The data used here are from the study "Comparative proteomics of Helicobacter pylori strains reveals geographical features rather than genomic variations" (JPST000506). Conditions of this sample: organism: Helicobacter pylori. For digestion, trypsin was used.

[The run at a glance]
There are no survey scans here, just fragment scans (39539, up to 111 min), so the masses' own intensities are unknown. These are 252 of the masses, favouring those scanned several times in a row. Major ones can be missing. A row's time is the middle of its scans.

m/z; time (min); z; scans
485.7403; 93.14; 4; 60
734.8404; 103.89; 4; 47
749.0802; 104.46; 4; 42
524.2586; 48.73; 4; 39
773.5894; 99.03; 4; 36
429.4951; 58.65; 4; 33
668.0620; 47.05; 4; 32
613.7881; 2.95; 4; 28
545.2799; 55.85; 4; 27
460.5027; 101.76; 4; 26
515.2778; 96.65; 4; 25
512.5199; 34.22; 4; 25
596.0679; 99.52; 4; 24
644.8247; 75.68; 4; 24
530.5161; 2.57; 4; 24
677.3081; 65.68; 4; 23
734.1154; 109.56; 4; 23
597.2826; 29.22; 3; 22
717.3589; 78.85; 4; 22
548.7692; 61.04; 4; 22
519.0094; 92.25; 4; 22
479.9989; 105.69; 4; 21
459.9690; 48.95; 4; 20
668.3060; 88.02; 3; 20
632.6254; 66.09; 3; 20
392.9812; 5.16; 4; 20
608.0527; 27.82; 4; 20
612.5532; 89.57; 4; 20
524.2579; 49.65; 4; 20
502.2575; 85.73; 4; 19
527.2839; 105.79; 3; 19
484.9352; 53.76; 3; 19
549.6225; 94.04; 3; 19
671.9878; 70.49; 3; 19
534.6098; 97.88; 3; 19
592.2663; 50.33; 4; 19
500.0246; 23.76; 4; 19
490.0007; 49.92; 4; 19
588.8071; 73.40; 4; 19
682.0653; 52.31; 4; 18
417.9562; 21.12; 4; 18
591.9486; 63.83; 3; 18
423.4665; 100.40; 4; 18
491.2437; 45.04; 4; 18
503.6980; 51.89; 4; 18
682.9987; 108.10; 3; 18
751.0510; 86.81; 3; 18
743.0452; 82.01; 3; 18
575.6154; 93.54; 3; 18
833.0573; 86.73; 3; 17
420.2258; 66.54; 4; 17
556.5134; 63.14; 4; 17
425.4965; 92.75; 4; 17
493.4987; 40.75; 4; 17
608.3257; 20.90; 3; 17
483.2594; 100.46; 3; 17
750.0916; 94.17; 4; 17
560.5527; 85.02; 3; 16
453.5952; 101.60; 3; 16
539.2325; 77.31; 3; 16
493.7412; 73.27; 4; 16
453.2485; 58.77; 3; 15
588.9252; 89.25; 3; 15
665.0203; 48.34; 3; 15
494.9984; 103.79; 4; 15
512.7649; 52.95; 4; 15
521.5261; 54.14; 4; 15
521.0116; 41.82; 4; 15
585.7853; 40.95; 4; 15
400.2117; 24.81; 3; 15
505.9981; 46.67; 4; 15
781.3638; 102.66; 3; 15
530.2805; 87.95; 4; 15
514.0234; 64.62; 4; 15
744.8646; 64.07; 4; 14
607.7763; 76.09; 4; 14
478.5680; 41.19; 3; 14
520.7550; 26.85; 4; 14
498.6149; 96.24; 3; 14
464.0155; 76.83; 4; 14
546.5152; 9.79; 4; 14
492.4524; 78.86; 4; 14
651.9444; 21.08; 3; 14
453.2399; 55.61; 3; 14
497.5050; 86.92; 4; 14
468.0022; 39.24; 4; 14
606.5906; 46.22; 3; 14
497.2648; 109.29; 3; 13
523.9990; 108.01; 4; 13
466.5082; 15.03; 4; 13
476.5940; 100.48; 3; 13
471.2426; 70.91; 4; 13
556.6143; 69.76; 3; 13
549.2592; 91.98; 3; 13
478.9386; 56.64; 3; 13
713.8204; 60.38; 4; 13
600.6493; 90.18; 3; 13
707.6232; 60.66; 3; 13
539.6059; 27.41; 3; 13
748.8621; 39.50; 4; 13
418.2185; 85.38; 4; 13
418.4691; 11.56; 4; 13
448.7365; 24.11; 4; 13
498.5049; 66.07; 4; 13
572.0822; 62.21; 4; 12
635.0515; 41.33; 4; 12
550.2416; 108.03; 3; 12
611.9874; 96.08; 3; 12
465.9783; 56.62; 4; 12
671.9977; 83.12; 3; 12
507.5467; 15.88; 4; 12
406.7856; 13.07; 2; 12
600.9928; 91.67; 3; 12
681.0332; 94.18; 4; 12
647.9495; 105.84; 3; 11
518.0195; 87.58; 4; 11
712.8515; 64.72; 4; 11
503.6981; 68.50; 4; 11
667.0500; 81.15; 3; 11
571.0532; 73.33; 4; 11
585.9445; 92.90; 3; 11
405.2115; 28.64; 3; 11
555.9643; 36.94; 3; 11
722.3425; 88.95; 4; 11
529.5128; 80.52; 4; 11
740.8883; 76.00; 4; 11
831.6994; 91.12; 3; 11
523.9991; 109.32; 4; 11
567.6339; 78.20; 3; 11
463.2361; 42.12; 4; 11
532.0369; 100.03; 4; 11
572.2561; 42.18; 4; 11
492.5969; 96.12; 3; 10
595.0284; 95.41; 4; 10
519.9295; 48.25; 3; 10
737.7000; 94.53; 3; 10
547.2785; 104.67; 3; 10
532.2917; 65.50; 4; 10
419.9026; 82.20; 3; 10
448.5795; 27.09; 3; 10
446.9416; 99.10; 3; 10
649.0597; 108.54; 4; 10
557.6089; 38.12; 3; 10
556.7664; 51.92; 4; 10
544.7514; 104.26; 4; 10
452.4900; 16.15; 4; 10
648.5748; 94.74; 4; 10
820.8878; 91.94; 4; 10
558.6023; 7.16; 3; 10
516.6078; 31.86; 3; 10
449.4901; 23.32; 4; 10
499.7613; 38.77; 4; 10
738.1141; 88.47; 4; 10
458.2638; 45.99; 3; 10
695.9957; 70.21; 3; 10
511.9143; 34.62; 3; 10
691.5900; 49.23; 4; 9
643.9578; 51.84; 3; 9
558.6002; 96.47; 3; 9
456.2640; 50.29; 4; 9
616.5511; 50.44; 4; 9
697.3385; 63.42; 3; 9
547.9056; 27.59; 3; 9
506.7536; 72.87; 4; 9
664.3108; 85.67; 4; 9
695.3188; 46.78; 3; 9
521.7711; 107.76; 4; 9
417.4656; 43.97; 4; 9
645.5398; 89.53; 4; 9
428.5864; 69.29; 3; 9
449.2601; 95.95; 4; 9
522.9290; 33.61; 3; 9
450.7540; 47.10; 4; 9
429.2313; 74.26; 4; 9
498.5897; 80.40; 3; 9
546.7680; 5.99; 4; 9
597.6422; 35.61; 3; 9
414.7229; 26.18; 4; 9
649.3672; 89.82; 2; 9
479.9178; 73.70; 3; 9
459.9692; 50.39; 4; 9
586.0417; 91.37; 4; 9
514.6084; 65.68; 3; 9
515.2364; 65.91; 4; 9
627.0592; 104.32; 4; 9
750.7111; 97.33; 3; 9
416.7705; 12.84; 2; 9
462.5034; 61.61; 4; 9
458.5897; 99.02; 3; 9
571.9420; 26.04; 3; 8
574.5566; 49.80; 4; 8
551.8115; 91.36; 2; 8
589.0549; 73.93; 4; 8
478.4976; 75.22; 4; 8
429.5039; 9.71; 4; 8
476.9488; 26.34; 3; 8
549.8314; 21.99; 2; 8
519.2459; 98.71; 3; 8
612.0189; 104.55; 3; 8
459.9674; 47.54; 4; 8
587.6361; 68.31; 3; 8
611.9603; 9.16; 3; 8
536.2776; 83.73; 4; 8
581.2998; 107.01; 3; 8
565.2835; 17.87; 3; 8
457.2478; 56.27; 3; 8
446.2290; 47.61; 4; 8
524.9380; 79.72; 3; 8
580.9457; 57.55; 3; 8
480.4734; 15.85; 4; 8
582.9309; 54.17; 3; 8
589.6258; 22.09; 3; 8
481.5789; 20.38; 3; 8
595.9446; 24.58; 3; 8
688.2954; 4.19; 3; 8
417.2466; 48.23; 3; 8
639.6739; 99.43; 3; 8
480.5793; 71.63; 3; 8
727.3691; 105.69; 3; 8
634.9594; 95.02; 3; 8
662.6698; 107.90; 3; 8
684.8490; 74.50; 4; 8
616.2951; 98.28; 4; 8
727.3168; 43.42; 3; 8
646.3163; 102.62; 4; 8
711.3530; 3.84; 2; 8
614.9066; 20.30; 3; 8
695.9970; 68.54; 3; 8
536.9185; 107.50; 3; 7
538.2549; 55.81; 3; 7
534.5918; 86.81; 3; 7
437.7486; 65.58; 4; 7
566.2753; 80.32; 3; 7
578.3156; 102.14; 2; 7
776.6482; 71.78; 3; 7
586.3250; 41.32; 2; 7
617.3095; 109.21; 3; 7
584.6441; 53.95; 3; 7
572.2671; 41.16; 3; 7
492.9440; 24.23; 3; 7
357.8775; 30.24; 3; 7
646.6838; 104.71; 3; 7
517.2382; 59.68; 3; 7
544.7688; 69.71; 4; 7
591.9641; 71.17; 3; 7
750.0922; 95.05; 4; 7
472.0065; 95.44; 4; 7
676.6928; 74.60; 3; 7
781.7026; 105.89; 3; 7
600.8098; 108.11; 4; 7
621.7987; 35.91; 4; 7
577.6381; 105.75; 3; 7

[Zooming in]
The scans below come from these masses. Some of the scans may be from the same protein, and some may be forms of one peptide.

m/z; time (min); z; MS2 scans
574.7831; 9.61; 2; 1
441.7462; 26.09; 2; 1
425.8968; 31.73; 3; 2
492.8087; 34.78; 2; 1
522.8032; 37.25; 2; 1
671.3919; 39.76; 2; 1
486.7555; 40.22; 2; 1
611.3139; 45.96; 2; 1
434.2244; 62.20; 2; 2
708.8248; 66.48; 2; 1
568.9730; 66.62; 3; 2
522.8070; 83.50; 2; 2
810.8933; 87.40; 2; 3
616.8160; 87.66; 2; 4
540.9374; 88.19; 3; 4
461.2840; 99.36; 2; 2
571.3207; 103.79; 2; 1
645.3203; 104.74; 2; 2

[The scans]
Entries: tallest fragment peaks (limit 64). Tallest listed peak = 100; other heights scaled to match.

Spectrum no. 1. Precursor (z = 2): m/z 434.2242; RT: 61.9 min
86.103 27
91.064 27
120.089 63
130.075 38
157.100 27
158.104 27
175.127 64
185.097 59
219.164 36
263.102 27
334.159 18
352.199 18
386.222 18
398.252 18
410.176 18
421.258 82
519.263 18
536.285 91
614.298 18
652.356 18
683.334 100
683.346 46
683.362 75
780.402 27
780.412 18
Interpreted peaks: a2 157.100, b2 185.097, int FDF 410.176, y3 421.258, y4-NH3 519.263, y4 536.285, y5 683.346, y6 780.402
Call: SPFDFVR
Est. probability: 0.99
Other candidates: n/a
Source protein: Jhp0562-like protein (H6VYU7)

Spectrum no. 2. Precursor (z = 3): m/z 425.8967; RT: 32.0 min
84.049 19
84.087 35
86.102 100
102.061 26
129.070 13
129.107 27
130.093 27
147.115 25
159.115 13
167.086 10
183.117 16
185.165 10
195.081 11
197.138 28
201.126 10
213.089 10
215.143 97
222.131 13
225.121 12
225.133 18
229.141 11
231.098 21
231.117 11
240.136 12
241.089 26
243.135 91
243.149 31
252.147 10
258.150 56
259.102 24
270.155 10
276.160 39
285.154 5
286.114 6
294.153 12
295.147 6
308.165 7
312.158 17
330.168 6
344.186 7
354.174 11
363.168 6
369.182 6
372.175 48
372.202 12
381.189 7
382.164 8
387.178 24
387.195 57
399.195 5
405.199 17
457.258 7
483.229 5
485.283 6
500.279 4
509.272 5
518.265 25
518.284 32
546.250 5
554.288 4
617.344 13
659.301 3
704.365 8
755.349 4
Interpreted peaks: y1 147.115, int IS-H2O 183.117, int IS 201.126, a2 215.143, b2-H2O 225.121, b2 243.135, y2-H2O 258.150, y2 276.160, int EIS-H2O 312.158, int EIS 330.168, a3 344.186, b3-H2O 354.174, b3 372.175, y3-H2O 387.195, y3 405.199, y4-H2O 500.279, y4 518.284, b5-H2O 554.288, y5 617.344, b6 659.301, y6 704.365
Call: LEEISSVIEEK
Est. probability: 0.99
Other candidates: n/a
Source protein: ATP synthase subunit alpha (atpA, P55987)

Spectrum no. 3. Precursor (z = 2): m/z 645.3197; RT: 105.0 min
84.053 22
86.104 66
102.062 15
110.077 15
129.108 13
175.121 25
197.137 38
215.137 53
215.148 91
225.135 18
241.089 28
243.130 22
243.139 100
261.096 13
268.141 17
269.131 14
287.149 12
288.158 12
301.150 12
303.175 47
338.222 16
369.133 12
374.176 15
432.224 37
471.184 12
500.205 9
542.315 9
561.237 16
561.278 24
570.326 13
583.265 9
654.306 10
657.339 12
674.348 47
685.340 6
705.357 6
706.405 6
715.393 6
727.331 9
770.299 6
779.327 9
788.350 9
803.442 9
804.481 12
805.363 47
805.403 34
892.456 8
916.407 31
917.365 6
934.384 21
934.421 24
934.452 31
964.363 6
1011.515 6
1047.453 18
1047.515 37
Interpreted peaks: y1 175.121, a2 215.137, b2 243.130, y2 303.175, int LEM 374.176, y3 432.224, y4 561.278, y5-NH3 657.339, y5 674.348, y6-NH3 788.350, y6 805.403, y7-H2O 916.407, y7 934.421, y8 1047.515
Call: EILEMLEEQR
Est. probability: 0.80
Other candidates: EIIEMLEEQR (prob. 0.15)
I/L variants: identical fragment masses.
Source protein: Flagellar motor switch protein FliM (AA973_02020, A0A1A9HC06)

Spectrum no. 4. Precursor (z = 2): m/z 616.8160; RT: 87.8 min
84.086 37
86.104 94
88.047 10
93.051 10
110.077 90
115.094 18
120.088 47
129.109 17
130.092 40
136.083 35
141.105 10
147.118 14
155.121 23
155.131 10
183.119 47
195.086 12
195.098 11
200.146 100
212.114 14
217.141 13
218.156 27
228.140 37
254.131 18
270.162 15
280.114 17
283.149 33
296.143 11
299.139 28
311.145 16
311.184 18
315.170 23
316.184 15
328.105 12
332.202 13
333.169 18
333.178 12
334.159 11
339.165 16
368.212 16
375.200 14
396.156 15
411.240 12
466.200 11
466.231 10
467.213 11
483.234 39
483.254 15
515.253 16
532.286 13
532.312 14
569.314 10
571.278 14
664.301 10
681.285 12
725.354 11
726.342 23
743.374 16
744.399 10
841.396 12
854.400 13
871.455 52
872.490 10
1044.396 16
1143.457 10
Interpreted peaks: y1-H2O 129.109, y1-NH3 130.092, y1 147.118, a2 200.146, y2 218.156, b2 228.140, y3-NH3 315.170, y3 332.202, b3 375.200, y5 532.312
Call: NLFYYSINAK
Est. probability: 0.50
Other candidates: NLFYYSLNAK (prob. 0.50)
I/L variants: identical fragment masses.
Source protein: a variant or close relative of Jhp0562-like protein (H6VYU7)

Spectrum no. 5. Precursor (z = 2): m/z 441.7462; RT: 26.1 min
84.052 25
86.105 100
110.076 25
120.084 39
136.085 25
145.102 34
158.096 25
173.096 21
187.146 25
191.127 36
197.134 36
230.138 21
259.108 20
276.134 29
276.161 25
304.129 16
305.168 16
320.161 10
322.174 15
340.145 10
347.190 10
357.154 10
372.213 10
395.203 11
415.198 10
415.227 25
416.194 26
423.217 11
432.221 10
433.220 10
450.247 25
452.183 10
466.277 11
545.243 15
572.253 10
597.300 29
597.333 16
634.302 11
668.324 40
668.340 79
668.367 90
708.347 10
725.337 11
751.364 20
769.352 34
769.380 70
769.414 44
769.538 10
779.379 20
Interpreted peaks: y1-NH3 158.096, a2 187.146, b2-H2O 197.134, y2-NH3 305.168, y2 322.174, b4-H2O 415.227, y3-H2O 432.221, precursor-NH3++ 433.220, y3 450.247, y4 597.300, y5 668.340, b6 708.347, y6-H2O 751.364, y6 769.414
Call: ITAFQFR
Est. probability: 0.99
Other candidates: n/a
Source protein: Thiamine-phosphate synthase (thiE, A0ABD7CDC2)

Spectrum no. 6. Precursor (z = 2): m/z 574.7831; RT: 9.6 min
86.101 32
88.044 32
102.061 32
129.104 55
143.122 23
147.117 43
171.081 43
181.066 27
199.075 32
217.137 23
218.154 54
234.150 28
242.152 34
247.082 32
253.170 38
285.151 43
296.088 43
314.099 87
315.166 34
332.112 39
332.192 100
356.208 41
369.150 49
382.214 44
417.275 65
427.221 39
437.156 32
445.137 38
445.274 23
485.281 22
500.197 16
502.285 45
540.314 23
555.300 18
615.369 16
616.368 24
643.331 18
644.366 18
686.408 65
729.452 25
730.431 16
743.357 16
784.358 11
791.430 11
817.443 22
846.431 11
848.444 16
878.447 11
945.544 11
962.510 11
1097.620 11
Interpreted peaks: y1-H2O 129.104, y1 147.117, b2-H2O 199.075, y2 218.154, int LAG 242.152, int GLN 285.151, b3-H2O 314.099, y3-NH3 315.166, b3 332.112, y3 332.192, b4-H2O 445.137, y4 445.274, y5-NH3 485.281, y5 502.285, y7 686.408, y8 817.443
Call: ESDMLAGLNAK
Est. probability: 0.99
Other candidates: n/a
Source protein: D,D-heptose 1,7-bisphosphate phosphatase (DD776_04635, A0A496JBH8)

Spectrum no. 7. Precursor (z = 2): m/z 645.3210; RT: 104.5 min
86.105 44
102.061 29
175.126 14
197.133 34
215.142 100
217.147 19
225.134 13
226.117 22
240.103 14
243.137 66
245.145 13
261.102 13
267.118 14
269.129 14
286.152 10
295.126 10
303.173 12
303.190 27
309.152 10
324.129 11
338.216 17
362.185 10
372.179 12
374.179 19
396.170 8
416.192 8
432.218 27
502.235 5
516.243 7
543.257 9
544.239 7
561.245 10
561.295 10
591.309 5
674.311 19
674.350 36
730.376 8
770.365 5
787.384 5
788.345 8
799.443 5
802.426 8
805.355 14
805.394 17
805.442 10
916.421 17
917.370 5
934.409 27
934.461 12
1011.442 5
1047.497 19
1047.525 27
Interpreted peaks: a2 215.142, b2 243.137, y2-NH3 286.152, y2 303.173, b3-H2O 338.216, int LEE 372.179, int LEM 374.179, y3 432.218, y4-H2O 543.257, y4-NH3 544.239, y4 561.245, y5 674.350, y6-H2O 787.384, y6-NH3 788.345, y6 805.394, y7-H2O 916.421, y7-NH3 917.370, y7 934.409, y8 1047.525
Call: EILEMLEEQR
Est. probability: 0.80
Other candidates: EIIEMLEEQR (prob. 0.15)
I/L variants: identical fragment masses.
Source protein: Flagellar motor switch protein FliM (AA973_02020, A0A1A9HC06)

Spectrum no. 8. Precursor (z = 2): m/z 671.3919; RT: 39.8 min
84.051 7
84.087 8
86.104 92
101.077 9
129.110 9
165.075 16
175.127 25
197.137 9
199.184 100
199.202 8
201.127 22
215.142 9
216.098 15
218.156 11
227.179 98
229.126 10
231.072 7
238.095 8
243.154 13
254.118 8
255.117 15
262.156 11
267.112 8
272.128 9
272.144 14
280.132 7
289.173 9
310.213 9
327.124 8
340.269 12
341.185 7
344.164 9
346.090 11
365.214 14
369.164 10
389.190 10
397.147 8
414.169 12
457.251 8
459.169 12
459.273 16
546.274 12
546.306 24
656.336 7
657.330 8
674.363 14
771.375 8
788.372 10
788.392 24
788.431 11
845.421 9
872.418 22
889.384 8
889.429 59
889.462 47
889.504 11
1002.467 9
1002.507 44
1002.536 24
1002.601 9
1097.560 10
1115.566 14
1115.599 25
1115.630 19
Interpreted peaks: y1 175.127, a2 199.184, b2 227.179, y2-NH3 272.144, y2 289.173, b3 340.269, int TNQ 344.164, int ITNQ 457.251, y4 459.273, y5 546.306, y6-NH3 657.330, y6 674.363, y7-NH3 771.375, y7 788.392, y8-NH3 872.418, y8 889.462, y9 1002.536, y10 1115.630
Call: LLLITNQSGINR
Est. probability: 0.99
Other candidates: n/a
Source protein: D,D-heptose 1,7-bisphosphate phosphatase (DD776_04635, A0A496JBH8)

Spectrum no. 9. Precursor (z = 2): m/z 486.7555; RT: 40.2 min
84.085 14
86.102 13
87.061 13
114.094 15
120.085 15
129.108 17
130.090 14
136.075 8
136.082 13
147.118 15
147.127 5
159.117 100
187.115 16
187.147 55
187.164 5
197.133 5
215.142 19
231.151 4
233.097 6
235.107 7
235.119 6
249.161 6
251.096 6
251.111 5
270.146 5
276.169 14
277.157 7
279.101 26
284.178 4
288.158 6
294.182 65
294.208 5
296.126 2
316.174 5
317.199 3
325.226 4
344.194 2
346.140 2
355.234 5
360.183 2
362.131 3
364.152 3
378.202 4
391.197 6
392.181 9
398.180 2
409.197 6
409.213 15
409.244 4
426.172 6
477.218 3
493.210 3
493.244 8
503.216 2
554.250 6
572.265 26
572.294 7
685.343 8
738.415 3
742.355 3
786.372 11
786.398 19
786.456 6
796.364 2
Interpreted peaks: y1-NH3 130.090, Y immonium 136.075, y1 147.118, a2 159.117, b2 187.115, int TL-CO 187.147, int TL-H2O 197.133, int TL 215.142, b3-H2O 270.146, y2-H2O 276.169, y2-NH3 277.157, int YD 279.101, b3 288.158, y2 294.182, int TLY 378.202, y3-H2O 391.197, y3-NH3 392.181, y3 409.213, int YDF 426.172, y4-H2O 554.250, y4 572.265, y5 685.343, y6 786.398
Call: SVTLYDFK
Est. probability: 0.99
Other candidates: n/a
Source protein: Flagellar motor switch protein FliM (AA973_02020, A0A1A9HC06)

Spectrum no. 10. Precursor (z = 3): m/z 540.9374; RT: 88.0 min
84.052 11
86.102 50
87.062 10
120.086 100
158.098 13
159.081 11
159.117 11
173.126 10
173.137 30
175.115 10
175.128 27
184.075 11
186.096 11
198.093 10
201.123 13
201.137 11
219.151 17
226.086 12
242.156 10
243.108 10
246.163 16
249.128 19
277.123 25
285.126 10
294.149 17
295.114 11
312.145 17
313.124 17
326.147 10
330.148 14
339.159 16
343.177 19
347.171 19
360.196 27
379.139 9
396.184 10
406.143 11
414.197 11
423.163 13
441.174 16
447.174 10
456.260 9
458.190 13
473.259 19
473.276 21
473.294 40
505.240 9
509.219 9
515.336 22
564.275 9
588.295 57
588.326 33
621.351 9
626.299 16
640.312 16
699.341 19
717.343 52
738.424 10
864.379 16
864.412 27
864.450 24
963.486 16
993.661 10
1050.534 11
Interpreted peaks: y1-NH3 158.098, y1 175.115, b3-H2O 198.093, y2 246.163, b4-NH3 313.124, b4 330.148, y3-NH3 343.177, y3 360.196, int DLNA 414.197, b5-NH3 441.174, y4-NH3 456.260, b5 458.190, y8-H2O++ 473.259, y4 473.276, y5 588.295, b7-H2O 640.312, y6-H2O 699.341, y6 717.343, y7 864.412, y8 963.486, y9 1050.534
Call: AGSNQISVFEDLNAR
Est. probability: 0.99
Other candidates: n/a
Source protein: NADH-quinone oxidoreductase subunit M (C2842_06600, A0AAC8N1B5)

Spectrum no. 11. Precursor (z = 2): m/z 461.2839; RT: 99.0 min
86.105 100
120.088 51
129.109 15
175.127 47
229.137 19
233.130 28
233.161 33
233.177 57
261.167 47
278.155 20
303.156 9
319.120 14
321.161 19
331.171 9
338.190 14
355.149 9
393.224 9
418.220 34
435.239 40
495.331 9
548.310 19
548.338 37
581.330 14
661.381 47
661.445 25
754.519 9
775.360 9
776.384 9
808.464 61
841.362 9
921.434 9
Interpreted peaks: a2 233.161, b2 261.167, y2-NH3 321.161, y2 338.190, y3-NH3 418.220, y3 435.239, y4 548.310, y5 661.381, y6 808.464
Call: IFLIPYR
Est. probability: 0.99
Other candidates: n/a
Source protein: Ribosome maturation factor RimM (rimM, A0A7K1P0R3)

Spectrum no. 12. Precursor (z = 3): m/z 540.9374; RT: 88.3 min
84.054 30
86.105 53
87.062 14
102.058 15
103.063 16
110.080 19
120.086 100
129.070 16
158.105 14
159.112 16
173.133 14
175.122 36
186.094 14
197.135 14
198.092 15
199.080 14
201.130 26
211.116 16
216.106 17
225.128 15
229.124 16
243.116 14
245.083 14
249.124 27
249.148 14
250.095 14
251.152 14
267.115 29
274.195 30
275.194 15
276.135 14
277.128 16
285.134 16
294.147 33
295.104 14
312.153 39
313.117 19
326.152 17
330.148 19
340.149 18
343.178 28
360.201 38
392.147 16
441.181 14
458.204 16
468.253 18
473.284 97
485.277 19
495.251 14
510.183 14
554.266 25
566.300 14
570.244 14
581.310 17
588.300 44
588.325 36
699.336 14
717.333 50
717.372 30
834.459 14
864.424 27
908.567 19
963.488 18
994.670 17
The same precursor as scan 10 and at about the same time. Recurring here: scan 10's b4, y1, y3, y4, y5, y7 and y8.
Interpreted peaks: E immonium 102.058, b2 129.070, y1 175.122, b3-H2O 198.092, b3 216.106, y2-NH3 229.124, b4-NH3 313.117, b4 330.148, y3-NH3 343.178, y3 360.201, int FED 392.147, b5-NH3 441.181, b5 458.204, y4 473.284, b6-NH3 554.266, y5 588.300, y6-H2O 699.336, y6 717.372, y7 864.424, y8 963.488
Call: AGSNQISVFEDLNAR
Est. probability: 0.99
Other candidates: n/a
Source protein: NADH-quinone oxidoreductase subunit M (C2842_06600, A0AAC8N1B5)

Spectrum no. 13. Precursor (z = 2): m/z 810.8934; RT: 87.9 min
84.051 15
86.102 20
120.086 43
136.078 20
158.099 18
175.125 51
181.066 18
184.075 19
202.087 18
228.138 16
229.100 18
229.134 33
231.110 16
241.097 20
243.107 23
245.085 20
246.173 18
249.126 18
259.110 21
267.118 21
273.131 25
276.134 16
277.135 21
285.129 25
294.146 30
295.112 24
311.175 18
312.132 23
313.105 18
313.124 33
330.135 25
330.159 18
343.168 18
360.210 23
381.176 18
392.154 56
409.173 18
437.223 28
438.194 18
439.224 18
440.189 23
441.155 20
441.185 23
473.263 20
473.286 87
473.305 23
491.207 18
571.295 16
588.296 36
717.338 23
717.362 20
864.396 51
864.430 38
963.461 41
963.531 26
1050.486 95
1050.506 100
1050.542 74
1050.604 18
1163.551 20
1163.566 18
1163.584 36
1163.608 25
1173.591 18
The same neutral mass as scan 10, in a different charge state and at about the same time. Recurring here: that scan's y4, y5 and y7.
Interpreted peaks: y1-NH3 158.099, y1 175.125, y2-NH3 229.134, int GSN-H2O 241.097, int GSN 259.110, b4-H2O 312.132, b4-NH3 313.105, b4 330.135, y3-NH3 343.168, y3 360.210, int FED 392.154, b5-H2O 440.189, b5-NH3 441.185, y8-H2O++ 473.263, y4 473.286, b6 571.295, y5 588.296, y6 717.362, y7 864.430, y8 963.461, y9 1050.506, y10 1163.608
Call: AGSNQISVFEDLNAR
Est. probability: 0.99
Other candidates: n/a
Source protein: NADH-quinone oxidoreductase subunit M (C2842_06600, A0AAC8N1B5)

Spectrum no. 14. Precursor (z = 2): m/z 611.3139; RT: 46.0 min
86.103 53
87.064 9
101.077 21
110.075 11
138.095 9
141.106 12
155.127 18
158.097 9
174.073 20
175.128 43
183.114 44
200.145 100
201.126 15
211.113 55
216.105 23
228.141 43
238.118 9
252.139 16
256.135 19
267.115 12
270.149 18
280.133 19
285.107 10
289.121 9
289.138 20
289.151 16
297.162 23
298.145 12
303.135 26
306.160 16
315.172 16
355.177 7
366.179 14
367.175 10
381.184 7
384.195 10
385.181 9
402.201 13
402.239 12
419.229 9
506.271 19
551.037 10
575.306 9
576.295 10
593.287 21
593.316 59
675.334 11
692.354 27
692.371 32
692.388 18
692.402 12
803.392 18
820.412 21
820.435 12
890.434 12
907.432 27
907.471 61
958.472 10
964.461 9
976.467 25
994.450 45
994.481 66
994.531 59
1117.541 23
Interpreted peaks: y1-NH3 158.097, int LS-H2O 183.114, a2 200.145, int LS 201.126, b2-NH3 211.113, b2 228.141, y2-NH3 289.138, y5++ 297.162, b3-NH3 298.145, int SSQ 303.135, y2 306.160, b3 315.172, b4-H2O 384.195, b4-NH3 385.181, b4 402.201, y3 419.229, y4 506.271, y5-H2O 575.306, y5-NH3 576.295, y5 593.316, y6-NH3 675.334, y6 692.371, b8 803.392, y7 820.435, y8-NH3 890.434, y8 907.471, y9-H2O 976.467, y9 994.481
Call: NLSSQVSSIMR
Est. probability: 0.99
Other candidates: n/a
Source protein: Flagellar motor switch protein FliM (AA973_02020, A0A1A9HC06)

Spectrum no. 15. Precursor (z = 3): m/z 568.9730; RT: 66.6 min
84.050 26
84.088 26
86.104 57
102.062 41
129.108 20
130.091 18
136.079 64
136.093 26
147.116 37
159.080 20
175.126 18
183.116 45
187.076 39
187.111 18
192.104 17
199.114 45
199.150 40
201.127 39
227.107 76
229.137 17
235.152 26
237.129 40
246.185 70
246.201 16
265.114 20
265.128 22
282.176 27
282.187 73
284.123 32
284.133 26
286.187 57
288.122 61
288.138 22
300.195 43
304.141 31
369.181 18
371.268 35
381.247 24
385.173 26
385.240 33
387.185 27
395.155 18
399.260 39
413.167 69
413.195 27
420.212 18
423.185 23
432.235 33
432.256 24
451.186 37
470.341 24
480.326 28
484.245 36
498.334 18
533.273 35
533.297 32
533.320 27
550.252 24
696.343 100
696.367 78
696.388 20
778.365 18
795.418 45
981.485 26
Interpreted peaks: y1-NH3 130.091, Y immonium 136.079, y1 147.116, b2-H2O 183.116, b2 201.127, y2 246.185, b3-H2O 282.176, int PEG 284.123, int TGE 288.122, b3 300.195, a4 371.268, b4-H2O 381.247, int TGEV 387.185, b4 399.260, int PEGE 413.167, y4 432.235, int YTGE 451.186, a5 470.341, b5-H2O 480.326, b5 498.334, y5 533.297, y6 696.367, y7 795.418, y9 981.485
Call: ISVVVPEGEVYTGEVK
Est. probability: 0.99
Other candidates: n/a
Source protein: ATP synthase epsilon chain (atpC, P56084)

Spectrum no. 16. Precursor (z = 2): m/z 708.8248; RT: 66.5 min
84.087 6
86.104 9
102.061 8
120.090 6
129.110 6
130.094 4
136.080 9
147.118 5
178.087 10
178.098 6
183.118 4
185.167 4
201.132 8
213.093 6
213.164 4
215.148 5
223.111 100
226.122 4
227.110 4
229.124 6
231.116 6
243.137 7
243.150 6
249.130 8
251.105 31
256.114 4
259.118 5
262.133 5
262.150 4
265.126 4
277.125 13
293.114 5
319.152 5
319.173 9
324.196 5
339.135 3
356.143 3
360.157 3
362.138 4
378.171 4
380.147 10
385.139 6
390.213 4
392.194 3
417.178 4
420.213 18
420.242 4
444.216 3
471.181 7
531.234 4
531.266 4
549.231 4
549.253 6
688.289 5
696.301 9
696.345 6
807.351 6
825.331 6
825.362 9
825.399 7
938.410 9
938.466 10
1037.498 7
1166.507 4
Interpreted peaks: y1 147.118, int VL-CO 185.167, int VL 213.164, a2 223.111, int LE 243.137, b2 251.105, y2 262.133, int YE 293.114, y3 319.152, int FET-H2O 360.157, b3-H2O 362.138, int FET 378.171, b3 380.147, y4 420.213, y5-H2O 531.234, y5 549.253, y6 696.301, y7-H2O 807.351, y7 825.362, y8 938.466, y9 1037.498
Call: SYEVLEFETGDK
Est. probability: 0.99
Other candidates: n/a
Source protein: ATP synthase subunit alpha (atpA, P55987)

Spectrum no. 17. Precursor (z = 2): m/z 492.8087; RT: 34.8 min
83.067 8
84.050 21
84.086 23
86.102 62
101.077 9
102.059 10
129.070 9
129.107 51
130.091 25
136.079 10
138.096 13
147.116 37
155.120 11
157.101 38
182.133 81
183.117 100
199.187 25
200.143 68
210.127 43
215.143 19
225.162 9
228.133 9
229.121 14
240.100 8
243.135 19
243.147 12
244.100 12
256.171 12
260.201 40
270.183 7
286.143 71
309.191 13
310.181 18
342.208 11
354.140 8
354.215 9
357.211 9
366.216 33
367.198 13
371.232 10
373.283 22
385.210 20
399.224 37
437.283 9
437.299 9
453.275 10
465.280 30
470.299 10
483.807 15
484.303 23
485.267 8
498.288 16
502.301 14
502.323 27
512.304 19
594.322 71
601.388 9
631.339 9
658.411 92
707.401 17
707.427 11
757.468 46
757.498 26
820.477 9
Interpreted peaks: y1-NH3 130.091, y1 147.116, a2 200.143, b2-H2O 210.127, int EL-CO 215.143, b2 228.133, int VE 229.121, int EL 243.135, y4-NH3++ 243.147, y2 260.201, int GVE 286.143, b3-H2O 309.191, b3-NH3 310.181, int VEL 342.208, b4-H2O 366.216, b4-NH3 367.198, y3 373.283, int VGVE 385.210, int GVEL 399.224, b5-H2O 465.280, precursor-H2O++ 483.807, precursor-NH3++ 484.303, y4 502.323, b6-H2O 594.322, y5 601.388, y6 658.411, b7-H2O 707.401, y7 757.468, b8-H2O 820.477
Call: QVVGVELLK
Est. probability: 0.99
Other candidates: n/a
Source protein: Thiamine-phosphate synthase (thiE, A0ABD7CDC2)

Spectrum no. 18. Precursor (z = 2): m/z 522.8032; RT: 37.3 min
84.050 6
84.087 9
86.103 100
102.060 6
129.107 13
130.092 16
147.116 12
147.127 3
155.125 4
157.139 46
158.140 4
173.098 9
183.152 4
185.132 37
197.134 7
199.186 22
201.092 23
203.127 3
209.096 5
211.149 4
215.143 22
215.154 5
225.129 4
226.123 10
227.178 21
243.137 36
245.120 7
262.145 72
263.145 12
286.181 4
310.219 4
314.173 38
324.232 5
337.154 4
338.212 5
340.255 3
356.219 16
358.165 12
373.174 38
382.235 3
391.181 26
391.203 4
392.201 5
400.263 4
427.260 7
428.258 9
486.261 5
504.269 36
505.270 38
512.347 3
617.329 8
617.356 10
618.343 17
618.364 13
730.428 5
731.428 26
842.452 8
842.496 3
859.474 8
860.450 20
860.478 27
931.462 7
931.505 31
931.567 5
Interpreted peaks: y1-NH3 130.092, y1 147.116, a2 157.139, a2 13C 158.140, b2 185.132, y2-NH3 245.120, y2 262.145, y2 13C 263.145, a3 286.181, b3 314.173, int ELI-H2O 338.212, int ELI 356.219, int LED 358.165, y3-H2O 373.174, y3 391.181, b4 427.260, y4-H2O 486.261, y4 504.269, y4 13C 505.270, y5 617.356, y5 13C 618.364, y6 730.428, y6 13C 731.428, y7-NH3 842.452, y7 859.474, y7 13C 860.478
Call: LAELILEDK selected as M+1
Est. probability: 0.90
Other candidates: n/a
Source protein: Chaperone protein ClpB (clpB, P71404)

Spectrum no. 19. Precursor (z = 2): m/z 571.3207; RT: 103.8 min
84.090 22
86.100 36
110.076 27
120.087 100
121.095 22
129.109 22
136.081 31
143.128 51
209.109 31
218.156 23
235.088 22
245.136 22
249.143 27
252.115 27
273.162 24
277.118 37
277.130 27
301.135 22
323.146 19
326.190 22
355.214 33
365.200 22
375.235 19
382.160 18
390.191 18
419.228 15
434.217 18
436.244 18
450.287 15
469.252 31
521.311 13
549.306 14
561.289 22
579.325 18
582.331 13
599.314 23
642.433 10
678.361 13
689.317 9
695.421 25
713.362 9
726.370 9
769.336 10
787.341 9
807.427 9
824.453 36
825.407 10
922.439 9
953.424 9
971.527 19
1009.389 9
Interpreted peaks: y2 218.156, y3 355.214, y4 469.252, y5 582.331, y6 695.421, y7-NH3 807.427, y7 824.453, y8 971.527
Call: GIFELLNHAK
Est. probability: 0.99
Other candidates: n/a
Source protein: D,D-heptose 1,7-bisphosphate phosphatase (DD776_04635, A0A496JBH8)

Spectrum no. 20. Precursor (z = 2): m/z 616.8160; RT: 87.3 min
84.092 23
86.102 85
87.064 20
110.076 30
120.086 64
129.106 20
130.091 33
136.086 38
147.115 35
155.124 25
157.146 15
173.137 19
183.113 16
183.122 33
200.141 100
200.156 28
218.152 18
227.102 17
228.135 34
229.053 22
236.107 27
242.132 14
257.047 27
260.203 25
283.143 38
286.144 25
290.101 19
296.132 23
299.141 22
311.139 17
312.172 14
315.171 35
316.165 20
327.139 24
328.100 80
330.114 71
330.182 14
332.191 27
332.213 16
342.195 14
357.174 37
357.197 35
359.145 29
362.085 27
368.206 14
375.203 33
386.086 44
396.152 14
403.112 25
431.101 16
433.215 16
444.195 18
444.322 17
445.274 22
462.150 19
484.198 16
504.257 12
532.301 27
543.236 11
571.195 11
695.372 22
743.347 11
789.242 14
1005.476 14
Interpreted peaks: y1-NH3 130.091, y1 147.115, a2 200.141, y2 218.152, b2 228.135, y3-NH3 315.171, y3 332.191, b3-H2O 357.197, b3 375.203, y4 445.274, y5 532.301, y6 695.372, y8 1005.476
Call: NLFYYSINAK
Est. probability: 0.50
Other candidates: NLFYYSLNAK (prob. 0.50)
I/L variants: identical fragment masses.
Source protein: a variant or close relative of Jhp0562-like protein (H6VYU7)

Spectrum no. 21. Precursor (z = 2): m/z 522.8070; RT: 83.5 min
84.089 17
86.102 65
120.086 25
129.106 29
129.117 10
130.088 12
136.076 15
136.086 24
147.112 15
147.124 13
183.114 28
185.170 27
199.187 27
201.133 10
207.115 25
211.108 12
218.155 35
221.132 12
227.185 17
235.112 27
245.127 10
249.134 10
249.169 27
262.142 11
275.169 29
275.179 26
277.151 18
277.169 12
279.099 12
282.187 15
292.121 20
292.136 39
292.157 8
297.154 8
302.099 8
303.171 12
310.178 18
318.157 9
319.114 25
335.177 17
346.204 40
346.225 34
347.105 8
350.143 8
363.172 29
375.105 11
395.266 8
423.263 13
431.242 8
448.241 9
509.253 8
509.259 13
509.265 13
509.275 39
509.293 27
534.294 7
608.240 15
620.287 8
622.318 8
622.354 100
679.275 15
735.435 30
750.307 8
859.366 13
Interpreted peaks: y1-NH3 130.088, Y immonium 136.076, y1 147.112, a2 183.114, b2 211.108, y2 218.155, y3 275.169, a3 282.187, b3-H2O 292.157, y6-NH3++ 303.171, b3 310.178, y4 346.204, int YAGA 363.172, a4 395.266, b4 423.263, y5 509.275, y6 622.354, y7 735.435
Call: (-17.03)-QVVIIYAGAK
Est. probability: 0.99
Other candidates: n/a
Source protein: ATP synthase subunit alpha (atpA, P55987)

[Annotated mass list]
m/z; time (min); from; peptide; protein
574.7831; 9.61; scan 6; ESDMLAGLNAK; D,D-heptose 1,7-bisphosphate phosphatase (A0A496JBH8)
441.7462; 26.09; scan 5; ITAFQFR; thiE
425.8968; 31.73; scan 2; LEEISSVIEEK; atpA
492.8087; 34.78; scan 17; QVVGVELLK; thiE
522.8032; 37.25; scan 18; LAELILEDK selected as M+1; clpB
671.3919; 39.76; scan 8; LLLITNQSGINR; D,D-heptose 1,7-bisphosphate phosphatase (A0A496JBH8)
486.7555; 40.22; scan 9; SVTLYDFK; Flagellar motor switch protein FliM (A0A1A9HC06)
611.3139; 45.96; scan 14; NLSSQVSSIMR; Flagellar motor switch protein FliM (A0A1A9HC06)
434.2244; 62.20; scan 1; SPFDFVR; Jhp0562-like protein (H6VYU7)
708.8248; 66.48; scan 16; SYEVLEFETGDK; atpA
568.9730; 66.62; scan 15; ISVVVPEGEVYTGEVK; atpC
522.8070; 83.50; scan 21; (-17.03)-QVVIIYAGAK; atpA
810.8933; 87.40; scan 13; AGSNQISVFEDLNAR; NADH-quinone oxidoreductase subunit M (A0AAC8N1B5)
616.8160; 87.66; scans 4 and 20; NLFYYSINAK (I or L uncertain); a variant or close relative of Jhp0562-like protein (H6VYU7)
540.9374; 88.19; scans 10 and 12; AGSNQISVFEDLNAR; NADH-quinone oxidoreductase subunit M (A0AAC8N1B5)
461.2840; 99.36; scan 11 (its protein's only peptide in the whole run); IFLIPYR; rimM (rests on one peptide)
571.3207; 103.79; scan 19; GIFELLNHAK; D,D-heptose 1,7-bisphosphate phosphatase (A0A496JBH8)
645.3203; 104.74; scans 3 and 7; EILEMLEEQR (I or L uncertain); Flagellar motor switch protein FliM (A0A1A9HC06)

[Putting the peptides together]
- Scans 1, 4 and 20: 2 peptides of Jhp0562-like protein (H6VYU7) or of its close relatives.
- Scans 2, 16 and 21: 3 peptides of ATP synthase subunit alpha (atpA, P55987). These scans cover residues 6-16, 50-61 and 434-443 of its 503 residues.
- Scans 3, 7, 9 and 14: 3 peptides of Flagellar motor switch protein FliM (AA973_02020, A0A1A9HC06). These scans cover residues 36-43, 66-76 and 332-341 of its 354 residues.
- Scans 5 and 17: 2 peptides of Thiamine-phosphate synthase (thiE, A0ABD7CDC2). These scans cover residues 44-50 and 157-165 of its 219 residues.
- Scans 6, 8 and 19: 3 peptides of D,D-heptose 1,7-bisphosphate phosphatase (DD776_04635, A0A496JBH8). These scans cover residues 33-42, 48-59 and 131-141 of its 173 residues.